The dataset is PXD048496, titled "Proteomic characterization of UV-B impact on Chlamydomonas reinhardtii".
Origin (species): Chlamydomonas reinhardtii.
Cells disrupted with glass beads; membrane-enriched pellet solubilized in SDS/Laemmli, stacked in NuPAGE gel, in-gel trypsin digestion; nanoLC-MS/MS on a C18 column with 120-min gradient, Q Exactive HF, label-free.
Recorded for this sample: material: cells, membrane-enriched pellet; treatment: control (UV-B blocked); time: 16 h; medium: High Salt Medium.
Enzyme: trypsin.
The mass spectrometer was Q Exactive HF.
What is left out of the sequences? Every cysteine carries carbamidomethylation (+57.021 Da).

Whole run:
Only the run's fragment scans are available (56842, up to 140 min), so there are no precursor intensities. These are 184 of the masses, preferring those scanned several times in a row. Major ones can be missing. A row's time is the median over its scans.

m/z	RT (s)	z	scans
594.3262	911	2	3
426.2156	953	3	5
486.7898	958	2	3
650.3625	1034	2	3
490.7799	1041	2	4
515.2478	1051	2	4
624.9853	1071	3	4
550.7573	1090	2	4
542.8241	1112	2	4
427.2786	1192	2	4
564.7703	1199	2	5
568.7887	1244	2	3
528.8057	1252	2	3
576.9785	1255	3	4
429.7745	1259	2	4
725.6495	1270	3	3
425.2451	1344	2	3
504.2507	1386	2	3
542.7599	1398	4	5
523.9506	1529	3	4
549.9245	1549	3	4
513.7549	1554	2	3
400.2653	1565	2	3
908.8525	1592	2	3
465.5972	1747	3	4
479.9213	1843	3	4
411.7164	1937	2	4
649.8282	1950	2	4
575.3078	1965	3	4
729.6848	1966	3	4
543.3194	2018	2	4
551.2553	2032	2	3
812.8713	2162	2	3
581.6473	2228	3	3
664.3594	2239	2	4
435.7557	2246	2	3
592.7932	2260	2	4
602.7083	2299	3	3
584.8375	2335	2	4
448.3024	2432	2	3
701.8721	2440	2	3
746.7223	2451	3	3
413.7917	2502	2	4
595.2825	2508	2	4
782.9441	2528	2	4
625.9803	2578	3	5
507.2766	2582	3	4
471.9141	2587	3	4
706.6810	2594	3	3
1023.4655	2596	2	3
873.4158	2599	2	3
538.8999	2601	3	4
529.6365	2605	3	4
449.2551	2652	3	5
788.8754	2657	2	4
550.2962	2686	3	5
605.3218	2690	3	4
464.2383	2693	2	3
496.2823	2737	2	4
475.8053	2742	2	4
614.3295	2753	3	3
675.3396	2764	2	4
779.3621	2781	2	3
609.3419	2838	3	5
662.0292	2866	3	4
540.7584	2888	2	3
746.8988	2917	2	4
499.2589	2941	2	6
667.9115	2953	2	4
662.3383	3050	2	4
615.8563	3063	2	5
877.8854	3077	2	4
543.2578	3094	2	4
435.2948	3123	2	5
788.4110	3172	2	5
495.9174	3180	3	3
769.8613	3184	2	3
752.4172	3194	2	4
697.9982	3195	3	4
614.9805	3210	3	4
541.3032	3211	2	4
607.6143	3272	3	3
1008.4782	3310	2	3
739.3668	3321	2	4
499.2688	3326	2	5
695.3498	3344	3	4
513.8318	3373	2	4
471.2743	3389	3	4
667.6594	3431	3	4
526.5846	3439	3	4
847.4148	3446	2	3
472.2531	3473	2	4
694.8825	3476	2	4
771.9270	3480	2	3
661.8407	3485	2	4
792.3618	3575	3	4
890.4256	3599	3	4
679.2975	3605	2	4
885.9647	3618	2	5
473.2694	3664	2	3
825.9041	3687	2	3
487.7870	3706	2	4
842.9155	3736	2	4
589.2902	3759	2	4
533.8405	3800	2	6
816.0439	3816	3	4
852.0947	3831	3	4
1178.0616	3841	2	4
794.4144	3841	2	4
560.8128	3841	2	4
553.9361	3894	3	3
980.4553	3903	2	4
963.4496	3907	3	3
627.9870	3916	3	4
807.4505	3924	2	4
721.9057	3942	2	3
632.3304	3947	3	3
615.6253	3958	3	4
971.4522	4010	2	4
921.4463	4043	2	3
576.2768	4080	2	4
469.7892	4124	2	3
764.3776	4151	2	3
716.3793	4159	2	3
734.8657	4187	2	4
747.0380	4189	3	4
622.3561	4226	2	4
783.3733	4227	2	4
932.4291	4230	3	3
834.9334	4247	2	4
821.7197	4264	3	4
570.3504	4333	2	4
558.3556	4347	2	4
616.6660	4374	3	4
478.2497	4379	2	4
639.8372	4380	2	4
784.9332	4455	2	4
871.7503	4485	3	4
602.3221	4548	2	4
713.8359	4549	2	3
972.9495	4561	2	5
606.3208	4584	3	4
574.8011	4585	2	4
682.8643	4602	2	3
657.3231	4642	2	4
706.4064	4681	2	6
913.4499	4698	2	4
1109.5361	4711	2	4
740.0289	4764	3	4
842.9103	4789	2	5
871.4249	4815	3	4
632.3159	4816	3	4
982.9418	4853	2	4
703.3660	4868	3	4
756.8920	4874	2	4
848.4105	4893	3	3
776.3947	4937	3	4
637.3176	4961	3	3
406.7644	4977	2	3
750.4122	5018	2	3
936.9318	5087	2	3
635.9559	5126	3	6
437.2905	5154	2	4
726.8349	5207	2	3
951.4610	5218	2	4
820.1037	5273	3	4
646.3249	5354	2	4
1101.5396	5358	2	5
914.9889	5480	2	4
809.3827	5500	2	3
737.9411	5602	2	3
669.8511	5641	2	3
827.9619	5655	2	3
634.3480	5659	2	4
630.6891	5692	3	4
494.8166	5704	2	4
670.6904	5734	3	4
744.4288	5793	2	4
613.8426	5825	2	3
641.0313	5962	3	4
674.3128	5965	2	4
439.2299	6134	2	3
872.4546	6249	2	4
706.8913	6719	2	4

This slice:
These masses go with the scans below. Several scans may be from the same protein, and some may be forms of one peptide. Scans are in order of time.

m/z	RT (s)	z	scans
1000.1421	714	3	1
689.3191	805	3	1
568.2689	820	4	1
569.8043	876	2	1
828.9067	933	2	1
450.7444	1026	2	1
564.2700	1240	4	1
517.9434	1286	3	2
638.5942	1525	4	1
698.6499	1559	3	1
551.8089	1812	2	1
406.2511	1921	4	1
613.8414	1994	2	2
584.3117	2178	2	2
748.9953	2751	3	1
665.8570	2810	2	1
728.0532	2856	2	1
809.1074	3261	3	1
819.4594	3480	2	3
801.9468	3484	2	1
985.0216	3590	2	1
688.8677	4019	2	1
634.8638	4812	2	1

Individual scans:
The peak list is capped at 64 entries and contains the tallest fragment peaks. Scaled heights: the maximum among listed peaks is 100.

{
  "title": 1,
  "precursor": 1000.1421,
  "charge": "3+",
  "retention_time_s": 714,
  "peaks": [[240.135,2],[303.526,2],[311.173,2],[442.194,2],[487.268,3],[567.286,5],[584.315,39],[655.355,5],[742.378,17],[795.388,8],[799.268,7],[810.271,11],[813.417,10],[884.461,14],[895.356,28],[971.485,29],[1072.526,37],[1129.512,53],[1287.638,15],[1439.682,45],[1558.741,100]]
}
Top candidate: KQQEAEEAGSAPAAAPSSSGATSAASAPPAGSR isolated at M+1 (90%)
Protein: Amidase domain-containing protein (CHLRE_02g114850v5, A0A2K3E380)
Identified fragments: b(2)-NH3 (240.14), int(APAA) (311.17), y(5) (487.27), b(5)-H2O (567.29), y(6) (584.32), y(7) (655.36), y(8) (742.38), y(9) (813.42), y(10) (884.46), y(11) (971.49), y(12) (1072.53), b(11) (1129.51), y(15) (1287.64), b(15) (1439.68), y(18) (1558.74)

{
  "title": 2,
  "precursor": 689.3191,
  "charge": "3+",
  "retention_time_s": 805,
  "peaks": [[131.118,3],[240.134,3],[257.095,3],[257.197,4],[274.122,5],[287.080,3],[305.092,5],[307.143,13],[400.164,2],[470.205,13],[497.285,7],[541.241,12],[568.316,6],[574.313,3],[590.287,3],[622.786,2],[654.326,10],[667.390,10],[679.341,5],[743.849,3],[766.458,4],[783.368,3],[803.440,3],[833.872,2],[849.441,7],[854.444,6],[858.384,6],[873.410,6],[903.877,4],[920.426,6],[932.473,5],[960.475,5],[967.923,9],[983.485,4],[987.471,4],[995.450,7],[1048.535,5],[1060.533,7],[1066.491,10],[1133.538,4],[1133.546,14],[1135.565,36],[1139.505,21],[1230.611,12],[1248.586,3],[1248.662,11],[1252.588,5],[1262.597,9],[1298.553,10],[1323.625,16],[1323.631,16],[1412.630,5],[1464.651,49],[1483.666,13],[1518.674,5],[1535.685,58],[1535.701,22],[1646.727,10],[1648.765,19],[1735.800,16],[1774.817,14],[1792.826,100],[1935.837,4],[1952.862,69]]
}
Top candidate: ICGSIASDEGRHEIAYCK (99%)
Protein: Uncharacterized protein (CHLRE_17g701700v5, A8IQB8)
Identified fragments: b(2) (274.12), int(CGS-H2O) (287.08), int(CGS) (305.09), y(2) (307.14), b(4)-H2O (400.16), y(3) (470.21), y(4) (541.24), y(10)-H2O++ (622.79), y(5) (654.33), y(6) (783.37), y(7) (920.43), y(17)-H2O++ (967.92), y(9) (1133.55), y(10) (1262.60), b(13) (1412.63), y(12) (1464.65), y(13)-NH3 (1518.67), y(13) (1535.69), y(14) (1648.77), y(15) (1735.80), y(16)-H2O (1774.82), y(16) (1792.83), y(17)-NH3 (1935.84), y(17) (1952.86)

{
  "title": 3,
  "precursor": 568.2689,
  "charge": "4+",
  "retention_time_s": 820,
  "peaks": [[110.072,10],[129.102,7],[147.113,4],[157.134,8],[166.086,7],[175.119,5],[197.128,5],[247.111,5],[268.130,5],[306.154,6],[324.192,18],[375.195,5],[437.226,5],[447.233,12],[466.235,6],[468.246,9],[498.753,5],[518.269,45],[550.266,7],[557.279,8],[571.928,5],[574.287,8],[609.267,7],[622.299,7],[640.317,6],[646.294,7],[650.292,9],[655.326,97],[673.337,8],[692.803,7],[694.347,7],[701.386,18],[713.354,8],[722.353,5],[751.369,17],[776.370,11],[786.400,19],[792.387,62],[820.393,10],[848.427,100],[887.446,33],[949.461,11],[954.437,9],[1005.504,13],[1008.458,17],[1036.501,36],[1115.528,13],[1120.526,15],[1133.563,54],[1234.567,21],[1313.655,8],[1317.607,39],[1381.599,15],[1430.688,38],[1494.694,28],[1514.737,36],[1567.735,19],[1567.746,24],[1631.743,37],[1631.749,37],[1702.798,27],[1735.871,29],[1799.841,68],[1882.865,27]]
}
Top candidate: (pyro)-QIVM(ox)PAHLM(ox)NDNVHHANTGR (99%)
Protein: Uncharacterized protein (CHLRE_17g701700v5, A8IQB8)
Identified fragments: imm. H (110.07), y(1) (175.12), a(2) (197.13), int(VM(ox)) (247.11), int(PAH) (306.15), b(3) (324.19), y(8)-H2O++ (437.23), y(4) (447.23), y(5) (518.27), b(5)-H2O (550.27), y(11)-NH3++ (609.27), b(6)-NH3 (622.30), y(6) (655.33), b(7) (776.37), y(7) (792.39), y(9) (1005.50), b(9) (1036.50), y(10) (1120.53), y(11) (1234.57), y(12)-CH4SO (1317.61), y(12) (1381.60), y(13)-CH4SO (1430.69), y(13) (1494.69), y(14)-CH4SO (1567.75), y(14) (1631.74), y(15) (1702.80), y(16) (1799.84), y(17)-CH4SO (1882.87)

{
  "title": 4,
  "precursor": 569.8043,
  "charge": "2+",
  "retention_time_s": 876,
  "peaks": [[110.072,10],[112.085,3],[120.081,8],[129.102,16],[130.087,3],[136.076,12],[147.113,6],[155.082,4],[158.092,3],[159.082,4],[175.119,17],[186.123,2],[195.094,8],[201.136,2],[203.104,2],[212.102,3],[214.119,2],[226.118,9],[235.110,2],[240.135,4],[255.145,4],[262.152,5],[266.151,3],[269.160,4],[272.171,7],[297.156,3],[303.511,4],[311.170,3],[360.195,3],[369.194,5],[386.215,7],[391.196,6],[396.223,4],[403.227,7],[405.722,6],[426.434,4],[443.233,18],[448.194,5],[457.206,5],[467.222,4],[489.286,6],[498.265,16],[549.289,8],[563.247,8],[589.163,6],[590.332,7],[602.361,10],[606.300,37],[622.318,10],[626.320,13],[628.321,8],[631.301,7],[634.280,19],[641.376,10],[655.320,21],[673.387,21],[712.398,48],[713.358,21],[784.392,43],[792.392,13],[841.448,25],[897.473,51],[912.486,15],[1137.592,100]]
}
Top candidate: GPAAEAAALNPR isolated at M+1 (99%)
Protein: Uncharacterized protein (CHLRE_17g744997v5, A0A2K3CS05)
Identified fragments: b(2) (155.08), y(1)-NH3 (158.09), y(1) (175.12), int(AAA) (214.12), b(3) (226.12), int(PAA) (240.14), y(2)-NH3 (255.15), a(4) (269.16), y(2) (272.17), b(4) (297.16), y(3)-NH3 (369.19), y(3) (386.22), int(ALNP) (396.22), y(6) (641.38), y(7) (712.40), y(8) (841.45), y(9) (912.49)

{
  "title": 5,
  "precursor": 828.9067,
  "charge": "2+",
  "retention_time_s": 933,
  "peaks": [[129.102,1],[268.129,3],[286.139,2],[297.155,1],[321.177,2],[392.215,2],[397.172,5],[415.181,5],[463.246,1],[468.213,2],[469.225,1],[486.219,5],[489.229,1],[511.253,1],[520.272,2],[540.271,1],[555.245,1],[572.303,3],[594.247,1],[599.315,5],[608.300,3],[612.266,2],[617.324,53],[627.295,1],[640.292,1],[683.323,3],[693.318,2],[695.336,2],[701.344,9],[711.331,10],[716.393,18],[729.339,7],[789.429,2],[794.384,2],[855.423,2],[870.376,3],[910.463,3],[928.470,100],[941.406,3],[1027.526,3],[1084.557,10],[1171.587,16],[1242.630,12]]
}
Top candidate: (fo)-EKEASGVPDVPGAASSK (75%) / EK(fo)EASGVPDVPGAASSK (10%)
Protein: Rhodanese domain-containing protein (CHLRE_12g497300v5, A8JGM1)
Identified fragments, taking the likeliest candidate: y(1)-H2O (129.10), b(2)-H2O (268.13), b(2) (286.14), int(PGAA) (297.16), y(3) (321.18), y(4) (392.22), b(3)-H2O (397.17), b(3) (415.18), y(5) (463.25), b(4)-H2O (468.21), b(4) (486.22), y(6) (520.27), b(5)-H2O (555.25), y(7)-H2O (599.32), b(6)-H2O (612.27), y(7) (617.32), a(7) (701.34), b(7)-H2O (711.33), y(8) (716.39), b(7) (729.34), y(10)-H2O (910.46), y(10) (928.47), b(9) (941.41), y(11) (1027.53), y(12) (1084.56), y(13) (1171.59), y(14) (1242.63)

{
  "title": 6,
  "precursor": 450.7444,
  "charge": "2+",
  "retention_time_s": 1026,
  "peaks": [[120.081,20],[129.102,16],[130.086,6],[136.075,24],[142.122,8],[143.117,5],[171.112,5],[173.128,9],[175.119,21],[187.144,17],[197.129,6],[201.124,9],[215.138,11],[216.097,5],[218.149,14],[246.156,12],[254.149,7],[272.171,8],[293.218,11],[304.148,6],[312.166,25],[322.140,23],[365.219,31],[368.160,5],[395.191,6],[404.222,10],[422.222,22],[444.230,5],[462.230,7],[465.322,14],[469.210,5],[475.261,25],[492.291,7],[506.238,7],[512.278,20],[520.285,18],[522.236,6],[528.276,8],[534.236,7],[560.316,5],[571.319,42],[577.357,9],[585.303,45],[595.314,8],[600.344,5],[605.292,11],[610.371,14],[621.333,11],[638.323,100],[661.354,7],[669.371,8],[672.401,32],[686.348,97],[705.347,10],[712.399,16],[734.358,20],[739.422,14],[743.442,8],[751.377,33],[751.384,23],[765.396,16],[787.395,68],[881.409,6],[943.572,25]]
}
Top candidate: LTTGYFAK (99%)
Protein: Hydroxyproline-rich cell wall protein (CHLRE_16g693601v5, A0A2K3CSD6)
Identified fragments: imm. F (120.08), y(1)-H2O (129.10), y(1)-NH3 (130.09), imm. Y (136.08), a(2) (187.14), b(2)-H2O (197.13), y(2)-NH3 (201.12), b(2) (215.14), y(2) (218.15), int(TGY) (322.14), y(3) (365.22), int(GYF) (368.16), int(TGYF) (469.21), y(4) (528.28), y(5) (585.30), y(6) (686.35), y(7) (787.40)

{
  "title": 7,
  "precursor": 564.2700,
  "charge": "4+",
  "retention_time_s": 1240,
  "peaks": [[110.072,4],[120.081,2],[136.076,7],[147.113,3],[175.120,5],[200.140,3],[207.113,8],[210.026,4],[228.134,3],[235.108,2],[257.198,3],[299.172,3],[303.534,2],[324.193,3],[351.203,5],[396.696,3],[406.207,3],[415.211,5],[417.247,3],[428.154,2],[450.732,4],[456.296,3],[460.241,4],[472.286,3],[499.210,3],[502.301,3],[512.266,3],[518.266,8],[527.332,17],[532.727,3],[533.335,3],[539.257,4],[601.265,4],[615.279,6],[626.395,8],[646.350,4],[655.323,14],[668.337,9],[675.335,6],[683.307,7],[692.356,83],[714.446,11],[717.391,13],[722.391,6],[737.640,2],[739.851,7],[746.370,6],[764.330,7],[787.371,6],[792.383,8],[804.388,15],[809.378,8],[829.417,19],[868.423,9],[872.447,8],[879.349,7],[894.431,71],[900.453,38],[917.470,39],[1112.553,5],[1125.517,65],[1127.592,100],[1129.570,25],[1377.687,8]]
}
Against scan 3, this peptide measures about 16.00 Da lighter. Recurring here: that scan's b(3), y(1), y(5), y(6) and y(7).
Top candidate: (pyro)-QIVM(ox)PAHLMNDNVHHANTGR (90%)
Protein: Uncharacterized protein (CHLRE_17g701700v5, A8IQB8)
Identified fragments: imm. H (110.07), y(1) (175.12), b(2)-H2O (207.11), b(3) (324.19), y(7)++ (396.70), y(5) (518.27), y(14)+++ (539.26), y(6) (655.32), y(12)++ (683.31), y(13)++ (739.85), y(7) (792.38), b(8)-NH3 (872.45)

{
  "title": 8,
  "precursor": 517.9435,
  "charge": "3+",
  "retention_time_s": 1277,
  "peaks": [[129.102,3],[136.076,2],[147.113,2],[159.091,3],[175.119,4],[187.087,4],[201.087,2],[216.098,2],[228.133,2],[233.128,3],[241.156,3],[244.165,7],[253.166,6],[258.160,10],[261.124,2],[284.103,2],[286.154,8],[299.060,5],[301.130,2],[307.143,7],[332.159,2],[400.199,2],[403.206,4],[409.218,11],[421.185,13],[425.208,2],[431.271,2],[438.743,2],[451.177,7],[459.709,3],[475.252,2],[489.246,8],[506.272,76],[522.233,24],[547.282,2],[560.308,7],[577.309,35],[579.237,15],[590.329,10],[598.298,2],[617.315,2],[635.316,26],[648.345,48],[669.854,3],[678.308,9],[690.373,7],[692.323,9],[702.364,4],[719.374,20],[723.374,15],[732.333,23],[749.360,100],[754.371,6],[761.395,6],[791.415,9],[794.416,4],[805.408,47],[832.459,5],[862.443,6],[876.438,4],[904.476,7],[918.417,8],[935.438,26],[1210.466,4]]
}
Top candidate: ILKDGYDVAAPYAR (99%)
Protein: Rhodanese domain-containing protein (CHLRE_12g497300v5, A8JGM1)
Identified fragments: imm. Y (136.08), y(1) (175.12), int(APY) (332.16), b(7)++ (403.21), y(3) (409.22), y(4)-NH3 (489.25), y(4) (506.27), y(5) (577.31), y(6) (648.35), b(7) (805.41), y(8) (862.44), b(8) (904.48)
Likely interfering peptide: VWNLTNCK, charge 2, m/z 517.76; its peaks: y(1) (147.11), b(2) (286.15), y(2) (307.14), b(3) (400.20), y(3) (421.19), y(4) (522.23), y(5) (635.32), y(6) (749.36), y(7) (935.44)

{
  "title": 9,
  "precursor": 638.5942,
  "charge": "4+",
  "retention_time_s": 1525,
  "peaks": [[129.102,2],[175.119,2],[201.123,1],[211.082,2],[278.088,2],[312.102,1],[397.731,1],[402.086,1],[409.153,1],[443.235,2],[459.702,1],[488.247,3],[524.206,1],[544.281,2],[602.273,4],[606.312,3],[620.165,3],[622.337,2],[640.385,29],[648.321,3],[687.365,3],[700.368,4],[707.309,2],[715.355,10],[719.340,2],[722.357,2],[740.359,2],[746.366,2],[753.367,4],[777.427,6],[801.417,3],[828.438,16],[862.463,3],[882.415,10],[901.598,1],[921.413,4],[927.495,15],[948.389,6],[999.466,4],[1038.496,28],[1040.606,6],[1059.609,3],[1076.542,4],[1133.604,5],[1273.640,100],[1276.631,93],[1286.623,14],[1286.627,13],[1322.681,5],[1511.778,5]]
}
Top candidate: RPTSCLLVLPKPIKGGDGDEAEAK (90%)
Protein: H/ACA ribonucleoprotein complex subunit 2 (CHLRE_16g690500v5, A8JB67)
Identified fragments: y(1)-H2O (129.10), y(2)-NH3 (201.12), b(5) (602.27), b(6) (715.36), b(7) (828.44), y(17)++ (862.46), y(10) (948.39), y(13) (1286.62), y(15) (1511.78)

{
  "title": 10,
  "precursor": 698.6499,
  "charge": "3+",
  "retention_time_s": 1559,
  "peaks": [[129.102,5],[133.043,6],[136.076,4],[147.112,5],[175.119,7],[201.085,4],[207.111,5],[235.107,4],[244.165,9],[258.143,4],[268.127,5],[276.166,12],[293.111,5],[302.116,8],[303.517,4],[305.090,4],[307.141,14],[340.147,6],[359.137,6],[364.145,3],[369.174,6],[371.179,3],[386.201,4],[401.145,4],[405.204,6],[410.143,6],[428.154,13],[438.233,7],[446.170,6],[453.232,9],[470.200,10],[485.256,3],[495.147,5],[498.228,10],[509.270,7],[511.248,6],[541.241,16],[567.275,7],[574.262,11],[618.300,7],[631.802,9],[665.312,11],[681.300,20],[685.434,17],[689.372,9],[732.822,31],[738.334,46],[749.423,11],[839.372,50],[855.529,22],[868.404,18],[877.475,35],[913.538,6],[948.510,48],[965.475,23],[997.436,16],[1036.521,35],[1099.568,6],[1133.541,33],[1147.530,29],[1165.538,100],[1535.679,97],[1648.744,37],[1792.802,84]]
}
Relative to scan 2, this peptide measures about 27.99 Da heavier. The peaks in common include that scan's y(2), y(3), y(4), y(9), y(13), y(14) and y(16). Shifted by that mass: that scan's b(2) to 302.12.
Top candidate: (fo)-ICGSIASDEGRHEIAYCK (85%)
Protein: Uncharacterized protein (CHLRE_17g701700v5, A8IQB8)
Identified fragments: y(1)-H2O (129.10), imm. C(cam) (133.04), imm. Y (136.08), y(1) (147.11), int(GSI) (258.14), b(2) (302.12), int(CGS) (305.09), y(2) (307.14), b(3) (359.14), b(4)-H2O (428.15), b(4) (446.17), y(3) (470.20), y(4) (541.24), y(9)++ (567.28), y(10)++ (631.80), y(12)++ (732.82), y(15)++ (868.40), y(9) (1133.54), y(13) (1535.68), y(14) (1648.74), y(16) (1792.80)

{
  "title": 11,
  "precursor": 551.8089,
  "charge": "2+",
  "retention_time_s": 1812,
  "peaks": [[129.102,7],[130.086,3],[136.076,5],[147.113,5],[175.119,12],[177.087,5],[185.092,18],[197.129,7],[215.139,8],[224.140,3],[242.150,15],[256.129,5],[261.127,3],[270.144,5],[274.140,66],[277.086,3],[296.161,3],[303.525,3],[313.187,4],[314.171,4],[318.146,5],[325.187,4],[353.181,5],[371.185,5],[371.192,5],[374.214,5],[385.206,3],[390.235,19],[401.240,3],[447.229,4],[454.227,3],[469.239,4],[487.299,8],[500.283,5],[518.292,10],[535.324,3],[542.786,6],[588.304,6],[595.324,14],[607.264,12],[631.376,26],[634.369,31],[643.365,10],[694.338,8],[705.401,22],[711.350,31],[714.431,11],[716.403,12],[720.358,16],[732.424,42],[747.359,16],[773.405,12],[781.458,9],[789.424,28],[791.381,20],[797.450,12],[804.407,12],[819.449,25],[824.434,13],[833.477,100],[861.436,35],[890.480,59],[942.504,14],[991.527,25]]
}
Top candidate: (fo)-AGITTLQSGVK (75%)
Protein: Rhodanese domain-containing protein (CHLRE_12g497300v5, A8JGM1), if the peptide is right
Identified fragments: y(1)-H2O (129.10), y(1)-NH3 (130.09), y(1) (147.11), a(3) (242.15), b(3) (270.14), b(4)-H2O (353.18), b(4) (371.19), y(4) (390.24), b(5)-H2O (454.23), y(5)-H2O (500.28), y(5) (518.29), y(6) (631.38), y(7) (732.42), y(8) (833.48)

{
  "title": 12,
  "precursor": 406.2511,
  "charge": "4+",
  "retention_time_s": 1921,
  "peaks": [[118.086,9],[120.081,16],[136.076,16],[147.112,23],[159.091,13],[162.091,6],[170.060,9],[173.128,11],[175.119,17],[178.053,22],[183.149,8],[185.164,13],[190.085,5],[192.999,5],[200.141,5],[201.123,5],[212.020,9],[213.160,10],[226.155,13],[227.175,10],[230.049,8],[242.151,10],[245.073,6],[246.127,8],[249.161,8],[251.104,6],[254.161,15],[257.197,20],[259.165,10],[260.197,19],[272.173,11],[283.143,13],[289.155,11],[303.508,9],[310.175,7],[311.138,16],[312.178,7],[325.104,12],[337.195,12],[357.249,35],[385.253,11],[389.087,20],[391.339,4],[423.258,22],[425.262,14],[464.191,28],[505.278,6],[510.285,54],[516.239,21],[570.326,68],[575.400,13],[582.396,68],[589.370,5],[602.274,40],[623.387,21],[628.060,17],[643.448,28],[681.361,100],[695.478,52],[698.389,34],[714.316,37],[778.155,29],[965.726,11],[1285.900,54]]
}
Against scan 9, this peptide measures about 929.37 Da lighter. The peaks in common include that scan's b(5). Shifted by that mass: scan 9's y(13) to 357.25 (y(3) here), y(15) to 582.40 (y(5) here).
Top candidate: RPTSCLLVLPKPIK (99%)
Protein: H/ACA ribonucleoprotein complex subunit 2 (CHLRE_16g690500v5, A8JB67)
Identified fragments: y(1) (147.11), b(2) (254.16), y(2) (260.20), b(3)-H2O (337.20), y(3) (357.25), y(11)+++ (423.26), y(5) (582.40), b(5) (602.27), y(6) (695.48)

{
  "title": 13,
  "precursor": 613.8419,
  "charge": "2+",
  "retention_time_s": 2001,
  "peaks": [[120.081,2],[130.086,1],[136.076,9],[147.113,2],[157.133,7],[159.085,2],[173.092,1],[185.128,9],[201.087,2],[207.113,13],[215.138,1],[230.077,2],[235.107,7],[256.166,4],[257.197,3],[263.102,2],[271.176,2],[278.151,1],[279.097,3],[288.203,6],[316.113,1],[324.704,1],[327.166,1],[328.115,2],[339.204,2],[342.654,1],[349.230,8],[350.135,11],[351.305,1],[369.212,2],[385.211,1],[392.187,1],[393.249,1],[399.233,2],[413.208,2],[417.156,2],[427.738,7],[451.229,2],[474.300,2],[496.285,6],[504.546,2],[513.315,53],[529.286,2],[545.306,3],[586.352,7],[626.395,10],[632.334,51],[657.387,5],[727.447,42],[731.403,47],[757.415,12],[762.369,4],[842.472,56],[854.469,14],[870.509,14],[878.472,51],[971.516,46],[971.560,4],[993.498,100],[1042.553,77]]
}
Top candidate: ALAEDTLPAGLR (99%)
Protein: Cytochrome P450 (CHLRE_01g027550v5, A0A2K3E6G3)
Identified fragments: a(2) (157.13), int(AE-CO) (173.09), b(2) (185.13), int(AE) (201.09), int(TL) (215.14), b(3) (256.17), y(2)-NH3 (271.18), y(2) (288.20), int(AED) (316.11), int(LPAG) (339.20), b(4) (385.21), y(4)-NH3 (399.23), y(5)-NH3 (496.29), y(5) (513.32), y(6) (626.40), y(7) (727.45), y(8) (842.47), y(9) (971.52), y(10) (1042.55)
Likely interfering peptide: AYDFVSQEIR, charge 2, m/z 614.30; its peaks: b(2) (235.11), b(3) (350.14), y(4) (545.31), y(5) (632.33), y(6) (731.40), y(7) (878.47), y(8) (993.50)

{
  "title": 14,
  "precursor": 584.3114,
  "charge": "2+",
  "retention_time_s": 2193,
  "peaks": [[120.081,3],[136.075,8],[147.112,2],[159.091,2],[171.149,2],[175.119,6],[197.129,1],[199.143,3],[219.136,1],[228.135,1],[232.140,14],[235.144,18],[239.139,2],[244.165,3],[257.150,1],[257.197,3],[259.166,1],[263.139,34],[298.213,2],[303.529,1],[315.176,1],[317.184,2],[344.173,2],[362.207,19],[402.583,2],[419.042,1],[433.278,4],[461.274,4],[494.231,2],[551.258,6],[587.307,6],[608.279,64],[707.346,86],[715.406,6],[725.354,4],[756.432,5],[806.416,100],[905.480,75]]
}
Top candidate: VYVVVGGFDGR (99%)
Protein: Rhodanese domain-containing protein (CHLRE_12g497300v5, A8JGM1)
Identified fragments: imm. F (120.08), imm. Y (136.08), int(VV-CO) (171.15), y(1) (175.12), int(VV) (199.14), y(2) (232.14), a(2) (235.14), b(2) (263.14), int(VVV) (298.21), b(3) (362.21), a(4) (433.28), b(4) (461.27), y(4) (494.23), y(5) (551.26), y(6) (608.28), y(7) (707.35), y(8) (806.42), y(9) (905.48)

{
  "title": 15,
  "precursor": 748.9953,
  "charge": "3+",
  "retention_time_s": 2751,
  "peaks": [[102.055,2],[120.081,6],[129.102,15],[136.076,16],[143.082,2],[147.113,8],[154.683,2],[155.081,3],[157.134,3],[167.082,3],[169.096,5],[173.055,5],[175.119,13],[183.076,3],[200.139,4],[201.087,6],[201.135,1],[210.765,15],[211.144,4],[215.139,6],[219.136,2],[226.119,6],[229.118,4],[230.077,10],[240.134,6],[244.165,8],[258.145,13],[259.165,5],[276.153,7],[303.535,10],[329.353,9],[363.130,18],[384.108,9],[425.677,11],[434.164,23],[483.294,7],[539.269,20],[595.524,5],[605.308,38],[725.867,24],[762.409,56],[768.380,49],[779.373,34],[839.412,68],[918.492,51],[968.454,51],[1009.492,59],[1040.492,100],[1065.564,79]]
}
Top candidate: GGDGDEAEAKEFAEAYTEVEK (90%)
Protein: H/ACA ribonucleoprotein complex subunit 2 (CHLRE_16g690500v5, A8JB67)
Identified fragments: imm. E (102.06), imm. F (120.08), y(1)-H2O (129.10), imm. Y (136.08), y(1) (147.11), b(3) (230.08), y(2)-H2O (258.15), y(2) (276.15), y(5) (605.31), y(6) (768.38), y(7) (839.41), y(8) (968.45)

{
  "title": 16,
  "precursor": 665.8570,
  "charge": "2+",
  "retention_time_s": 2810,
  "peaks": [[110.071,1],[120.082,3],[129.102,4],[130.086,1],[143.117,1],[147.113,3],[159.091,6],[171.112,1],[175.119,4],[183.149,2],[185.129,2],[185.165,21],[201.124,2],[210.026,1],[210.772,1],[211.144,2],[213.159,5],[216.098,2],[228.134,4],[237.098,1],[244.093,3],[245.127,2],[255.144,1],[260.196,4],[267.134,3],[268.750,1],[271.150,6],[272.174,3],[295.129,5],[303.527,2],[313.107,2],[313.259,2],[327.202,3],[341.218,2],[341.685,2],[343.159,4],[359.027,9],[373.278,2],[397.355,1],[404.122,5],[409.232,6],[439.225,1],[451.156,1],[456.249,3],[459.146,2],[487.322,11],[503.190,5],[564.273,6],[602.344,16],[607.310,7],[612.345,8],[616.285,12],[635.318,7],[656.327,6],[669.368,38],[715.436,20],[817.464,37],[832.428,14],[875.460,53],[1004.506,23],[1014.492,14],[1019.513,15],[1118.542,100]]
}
Top candidate: VINECLDNLIK (99%)
Protein: Cytochrome P450 (CHLRE_01g027550v5, A0A2K3E6G3)
Identified fragments: y(1)-H2O (129.10), y(1)-NH3 (130.09), y(1) (147.11), a(2) (185.17), b(2) (213.16), int(NE-CO) (216.10), int(IN) (228.13), int(NE) (244.09), y(2) (260.20), b(3) (327.20), int(NLI) (341.22), int(LDN) (343.16), y(3) (373.28), int(NEC) (404.12), b(4)-NH3 (439.23), b(4) (456.25), y(4) (487.32), int(CLDN) (503.19), y(5) (602.34), y(10)-H2O++ (607.31), b(5) (616.29), y(6) (715.44), y(7) (875.46), y(8) (1004.51), y(9) (1118.54)

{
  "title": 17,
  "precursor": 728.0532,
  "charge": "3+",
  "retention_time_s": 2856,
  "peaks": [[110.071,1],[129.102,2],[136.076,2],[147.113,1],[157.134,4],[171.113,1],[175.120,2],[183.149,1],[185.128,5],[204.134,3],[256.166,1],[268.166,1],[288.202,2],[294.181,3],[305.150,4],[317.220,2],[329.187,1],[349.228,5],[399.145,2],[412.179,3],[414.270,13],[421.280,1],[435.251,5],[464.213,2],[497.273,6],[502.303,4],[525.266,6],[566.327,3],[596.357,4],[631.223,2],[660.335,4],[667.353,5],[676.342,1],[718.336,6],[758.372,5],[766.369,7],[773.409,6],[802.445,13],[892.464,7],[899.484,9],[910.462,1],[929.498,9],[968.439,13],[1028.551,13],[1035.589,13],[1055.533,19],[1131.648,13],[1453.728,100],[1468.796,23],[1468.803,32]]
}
Against scan 13, this peptide measures about 955.47 Da heavier. The peaks in common include that scan's b(2) and b(3). Moved by the same mass: that scan's y(5) to 1468.80 (y(15) here).
Top candidate: ALAEDTLPAGLRGDPAGYPIGK (90%)
Protein: Cytochrome P450 (CHLRE_01g027550v5, A0A2K3E6G3)
Identified fragments: y(1)-H2O (129.10), imm. Y (136.08), y(1) (147.11), a(2) (157.13), b(2) (185.13), y(2) (204.13), b(3) (256.17), y(3) (317.22), y(4) (414.27), y(8) (802.45), y(18)++ (899.48), y(15) (1468.80)

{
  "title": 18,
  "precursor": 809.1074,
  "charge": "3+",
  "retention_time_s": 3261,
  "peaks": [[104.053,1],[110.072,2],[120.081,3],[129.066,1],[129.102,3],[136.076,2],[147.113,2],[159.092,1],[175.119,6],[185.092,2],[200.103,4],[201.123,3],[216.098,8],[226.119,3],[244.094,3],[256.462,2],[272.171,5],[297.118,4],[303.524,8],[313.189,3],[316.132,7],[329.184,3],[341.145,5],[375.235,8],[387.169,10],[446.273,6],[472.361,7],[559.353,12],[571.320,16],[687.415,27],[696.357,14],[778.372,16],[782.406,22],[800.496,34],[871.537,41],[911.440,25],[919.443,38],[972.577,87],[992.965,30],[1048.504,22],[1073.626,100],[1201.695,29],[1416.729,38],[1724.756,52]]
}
Top candidate: SQLKNPQDIEAQTTALQIASLR (99%)
Protein: Rhodanese domain-containing protein (CHLRE_12g497300v5, A8JGM1)
Identified fragments: y(1) (175.12), int(AQ) (200.10), int(SL) (201.12), b(2) (216.10), int(PQ) (226.12), int(QD) (244.09), int(ALQ) (313.19), b(3) (329.18), int(PQD) (341.15), y(3) (375.24), y(4) (446.27), y(5) (559.35), b(5) (571.32), y(6) (687.42), y(7) (800.50), y(8) (871.54), y(9) (972.58), y(10) (1073.63), y(11) (1201.70)

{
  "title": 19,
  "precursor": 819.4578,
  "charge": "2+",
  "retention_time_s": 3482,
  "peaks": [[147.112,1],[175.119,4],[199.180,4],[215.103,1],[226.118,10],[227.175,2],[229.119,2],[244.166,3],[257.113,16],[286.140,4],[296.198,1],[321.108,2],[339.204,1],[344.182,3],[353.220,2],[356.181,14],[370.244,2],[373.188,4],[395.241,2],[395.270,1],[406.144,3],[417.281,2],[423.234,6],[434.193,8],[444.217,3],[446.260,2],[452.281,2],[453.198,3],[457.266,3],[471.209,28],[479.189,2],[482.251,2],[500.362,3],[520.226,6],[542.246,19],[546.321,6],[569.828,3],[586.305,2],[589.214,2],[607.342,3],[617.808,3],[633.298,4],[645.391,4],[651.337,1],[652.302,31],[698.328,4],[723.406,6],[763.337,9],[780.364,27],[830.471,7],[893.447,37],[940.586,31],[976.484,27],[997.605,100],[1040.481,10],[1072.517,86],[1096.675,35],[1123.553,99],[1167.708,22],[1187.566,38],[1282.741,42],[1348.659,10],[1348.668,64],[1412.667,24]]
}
Top candidate: (fo)-EVVDAVGPVVVEAAKK (85%)
Protein: Rhodanese domain-containing protein (CHLRE_12g497300v5, A8JGM1)
Identified fragments: y(1) (147.11), a(2) (229.12), b(2) (257.11), int(VDA) (286.14), int(PVV) (296.20), int(VGPV) (353.22), b(3) (356.18), y(4) (417.28), b(4)-H2O (453.20), b(4) (471.21), b(5) (542.25), y(5) (546.32), y(6) (645.39), b(7) (698.33), y(9) (940.59), y(10) (997.61), y(11) (1096.68), y(12) (1167.71), y(13) (1282.74)

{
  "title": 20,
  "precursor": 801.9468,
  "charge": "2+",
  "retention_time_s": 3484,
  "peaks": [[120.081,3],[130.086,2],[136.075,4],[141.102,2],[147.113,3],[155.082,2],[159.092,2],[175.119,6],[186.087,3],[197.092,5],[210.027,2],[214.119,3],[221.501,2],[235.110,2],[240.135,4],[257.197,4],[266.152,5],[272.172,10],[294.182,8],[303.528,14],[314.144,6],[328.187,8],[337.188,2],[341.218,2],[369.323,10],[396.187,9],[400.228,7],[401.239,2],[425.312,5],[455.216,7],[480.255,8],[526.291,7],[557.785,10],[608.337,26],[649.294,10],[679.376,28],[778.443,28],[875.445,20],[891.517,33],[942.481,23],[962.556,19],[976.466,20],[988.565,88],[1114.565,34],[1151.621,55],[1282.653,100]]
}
Top candidate: VIDAGANALVAGSAVFK (99%)
Protein: Ribulose-phosphate 3-epimerase (CHLRE_12g511900v5, A8IKW6)
Identified fragments: imm. F (120.08), y(1)-NH3 (130.09), y(1) (147.11), y(2) (294.18), int(AGAN) (314.14), b(3) (328.19), int(LVAG) (341.22), y(6) (608.34), y(7) (679.38), y(8) (778.44), y(9) (891.52), y(10) (962.56)

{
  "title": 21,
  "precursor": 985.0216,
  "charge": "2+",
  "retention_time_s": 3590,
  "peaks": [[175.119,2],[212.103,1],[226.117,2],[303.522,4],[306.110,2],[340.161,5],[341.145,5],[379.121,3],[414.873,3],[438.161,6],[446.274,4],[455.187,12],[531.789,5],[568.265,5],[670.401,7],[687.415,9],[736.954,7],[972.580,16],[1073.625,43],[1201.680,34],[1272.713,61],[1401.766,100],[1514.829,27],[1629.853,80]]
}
Relative to scan 18, this peptide measures about 456.27 Da lighter. Shared peaks include scan 18's y(1), y(4), y(6), y(9), y(10) and y(11).
Top candidate: NPQDIEAQTTALQIASLR (99%)
Protein: Rhodanese domain-containing protein (CHLRE_12g497300v5, A8JGM1)
Identified fragments: y(1) (175.12), b(2) (212.10), int(PQ) (226.12), b(3) (340.16), int(PQD) (341.15), b(4)-NH3 (438.16), y(4) (446.27), b(4) (455.19), b(5) (568.27), y(6)-NH3 (670.40), y(6) (687.42), y(9) (972.58), y(10) (1073.63), y(11) (1201.68), y(12) (1272.71), y(13) (1401.77), y(14) (1514.83), y(15) (1629.85)

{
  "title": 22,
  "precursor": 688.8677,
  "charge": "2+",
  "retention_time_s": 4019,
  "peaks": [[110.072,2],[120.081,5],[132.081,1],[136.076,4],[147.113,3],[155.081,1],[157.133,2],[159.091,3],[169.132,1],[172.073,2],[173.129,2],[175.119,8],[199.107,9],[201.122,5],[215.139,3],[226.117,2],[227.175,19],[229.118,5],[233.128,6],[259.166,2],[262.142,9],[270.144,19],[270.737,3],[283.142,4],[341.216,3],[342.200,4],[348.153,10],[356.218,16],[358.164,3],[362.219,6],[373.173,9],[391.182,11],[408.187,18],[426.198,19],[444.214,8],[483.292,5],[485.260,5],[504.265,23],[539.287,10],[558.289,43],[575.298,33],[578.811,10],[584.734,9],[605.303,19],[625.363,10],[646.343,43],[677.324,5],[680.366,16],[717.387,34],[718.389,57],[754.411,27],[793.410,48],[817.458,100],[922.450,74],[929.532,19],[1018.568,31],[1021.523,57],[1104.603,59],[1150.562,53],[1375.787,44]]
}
Top candidate: LLEVEFAALEDK (99%)
Protein: Rhodanese domain-containing protein (CHLRE_12g497300v5, A8JGM1)
Identified fragments: imm. F (120.08), y(1) (147.11), b(2) (227.18), y(2) (262.14), int(LEV) (342.20), int(EFA) (348.15), b(3) (356.22), int(EVE) (358.16), y(3)-H2O (373.17), y(3) (391.18), y(4) (504.27), y(5) (575.30), y(6) (646.34), y(7) (793.41), y(8) (922.45), y(9) (1021.52), y(10) (1150.56)

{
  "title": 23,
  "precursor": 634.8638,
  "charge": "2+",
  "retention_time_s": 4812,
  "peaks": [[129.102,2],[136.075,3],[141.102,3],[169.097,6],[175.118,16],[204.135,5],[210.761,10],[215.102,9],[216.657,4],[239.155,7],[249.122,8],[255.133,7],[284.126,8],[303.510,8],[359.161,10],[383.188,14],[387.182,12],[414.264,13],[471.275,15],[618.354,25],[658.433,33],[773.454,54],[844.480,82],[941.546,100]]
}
Top candidate: VDLPADVSALLR (99%)
Protein: Small ribosomal subunit protein uS10 domain-containing protein (CHLRE_24g755297v5, A0A2K3CN25)
Identified fragments: int(PA-CO) (141.10), int(PA) (169.10), y(1) (175.12), b(2) (215.10), int(PAD) (284.13), y(9)++ (471.28), y(6) (658.43), y(7) (773.45), y(8) (844.48), y(9) (941.55)

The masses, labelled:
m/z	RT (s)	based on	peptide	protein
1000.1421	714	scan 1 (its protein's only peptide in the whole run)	KQQEAEEAGSAPAAAPSSSGATSAASAPPAGSR isolated at M+1	Amidase domain-containing protein (A0A2K3E380) (rests on one peptide)
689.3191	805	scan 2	ICGSIASDEGRHEIAYCK	Uncharacterized protein (A8IQB8)
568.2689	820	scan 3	(pyro)-QIVM(ox)PAHLM(ox)NDNVHHANTGR	Uncharacterized protein (A8IQB8)
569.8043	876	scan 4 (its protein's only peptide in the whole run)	GPAAEAAALNPR isolated at M+1	Uncharacterized protein (A0A2K3CS05) (rests on one peptide)
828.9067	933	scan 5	(fo)-EKEASGVPDVPGAASSK (site uncertain)	Rhodanese domain-containing protein (A8JGM1)
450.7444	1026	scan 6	LTTGYFAK	Hydroxyproline-rich cell wall protein (A0A2K3CSD6)
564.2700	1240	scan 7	(pyro)-QIVM(ox)PAHLMNDNVHHANTGR	Uncharacterized protein (A8IQB8)
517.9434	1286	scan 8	ILKDGYDVAAPYAR	Rhodanese domain-containing protein (A8JGM1)
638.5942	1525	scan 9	RPTSCLLVLPKPIKGGDGDEAEAK	H/ACA ribonucleoprotein complex subunit 2 (A8JB67)
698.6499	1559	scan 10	(fo)-ICGSIASDEGRHEIAYCK	Uncharacterized protein (A8IQB8)
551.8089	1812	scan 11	(fo)-AGITTLQSGVK (uncertain)	Rhodanese domain-containing protein (A8JGM1), if the peptide is right
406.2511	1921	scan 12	RPTSCLLVLPKPIK	H/ACA ribonucleoprotein complex subunit 2 (A8JB67)
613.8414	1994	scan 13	ALAEDTLPAGLR	Cytochrome P450 (A0A2K3E6G3)
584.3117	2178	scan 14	VYVVVGGFDGR	Rhodanese domain-containing protein (A8JGM1)
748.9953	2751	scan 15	GGDGDEAEAKEFAEAYTEVEK	H/ACA ribonucleoprotein complex subunit 2 (A8JB67)
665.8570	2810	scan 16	VINECLDNLIK	Cytochrome P450 (A0A2K3E6G3)
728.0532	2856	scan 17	ALAEDTLPAGLRGDPAGYPIGK	Cytochrome P450 (A0A2K3E6G3)
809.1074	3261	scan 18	SQLKNPQDIEAQTTALQIASLR	Rhodanese domain-containing protein (A8JGM1)
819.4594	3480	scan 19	(fo)-EVVDAVGPVVVEAAKK	Rhodanese domain-containing protein (A8JGM1)
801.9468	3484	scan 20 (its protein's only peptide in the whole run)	VIDAGANALVAGSAVFK	Ribulose-phosphate 3-epimerase (A8IKW6) (rests on one peptide)
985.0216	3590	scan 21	NPQDIEAQTTALQIASLR	Rhodanese domain-containing protein (A8JGM1)
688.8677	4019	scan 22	LLEVEFAALEDK	Rhodanese domain-containing protein (A8JGM1)
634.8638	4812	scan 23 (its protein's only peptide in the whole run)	VDLPADVSALLR	Small ribosomal subunit protein uS10 domain-containing protein (A0A2K3CN25) (rests on one peptide)

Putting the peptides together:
- Scans 2, 3, 7 and 10: 2 peptides of Uncharacterized protein (CHLRE_17g701700v5, A8IQB8). These scans cover residues 252-269 and 293-312 of its 401 residues.
- Scans 5, 8, 14, 18, 19, 21 and 22: 7 peptides of Rhodanese domain-containing protein (CHLRE_12g497300v5, A8JGM1). These scans cover residues 88-117, 241-269, 273-294 and 327-337 of its 378 residues. Scan 11 may belong here too.
- Scans 9, 12 and 15: 3 peptides of H/ACA ribonucleoprotein complex subunit 2 (CHLRE_16g690500v5, A8JB67). These scans cover residues 119-153 of its 162 residues.
- Scans 13, 16 and 17: 3 peptides of Cytochrome P450 (CHLRE_01g027550v5, A0A2K3E6G3). These scans cover residues 74-84 and 209-230 of its 381 residues.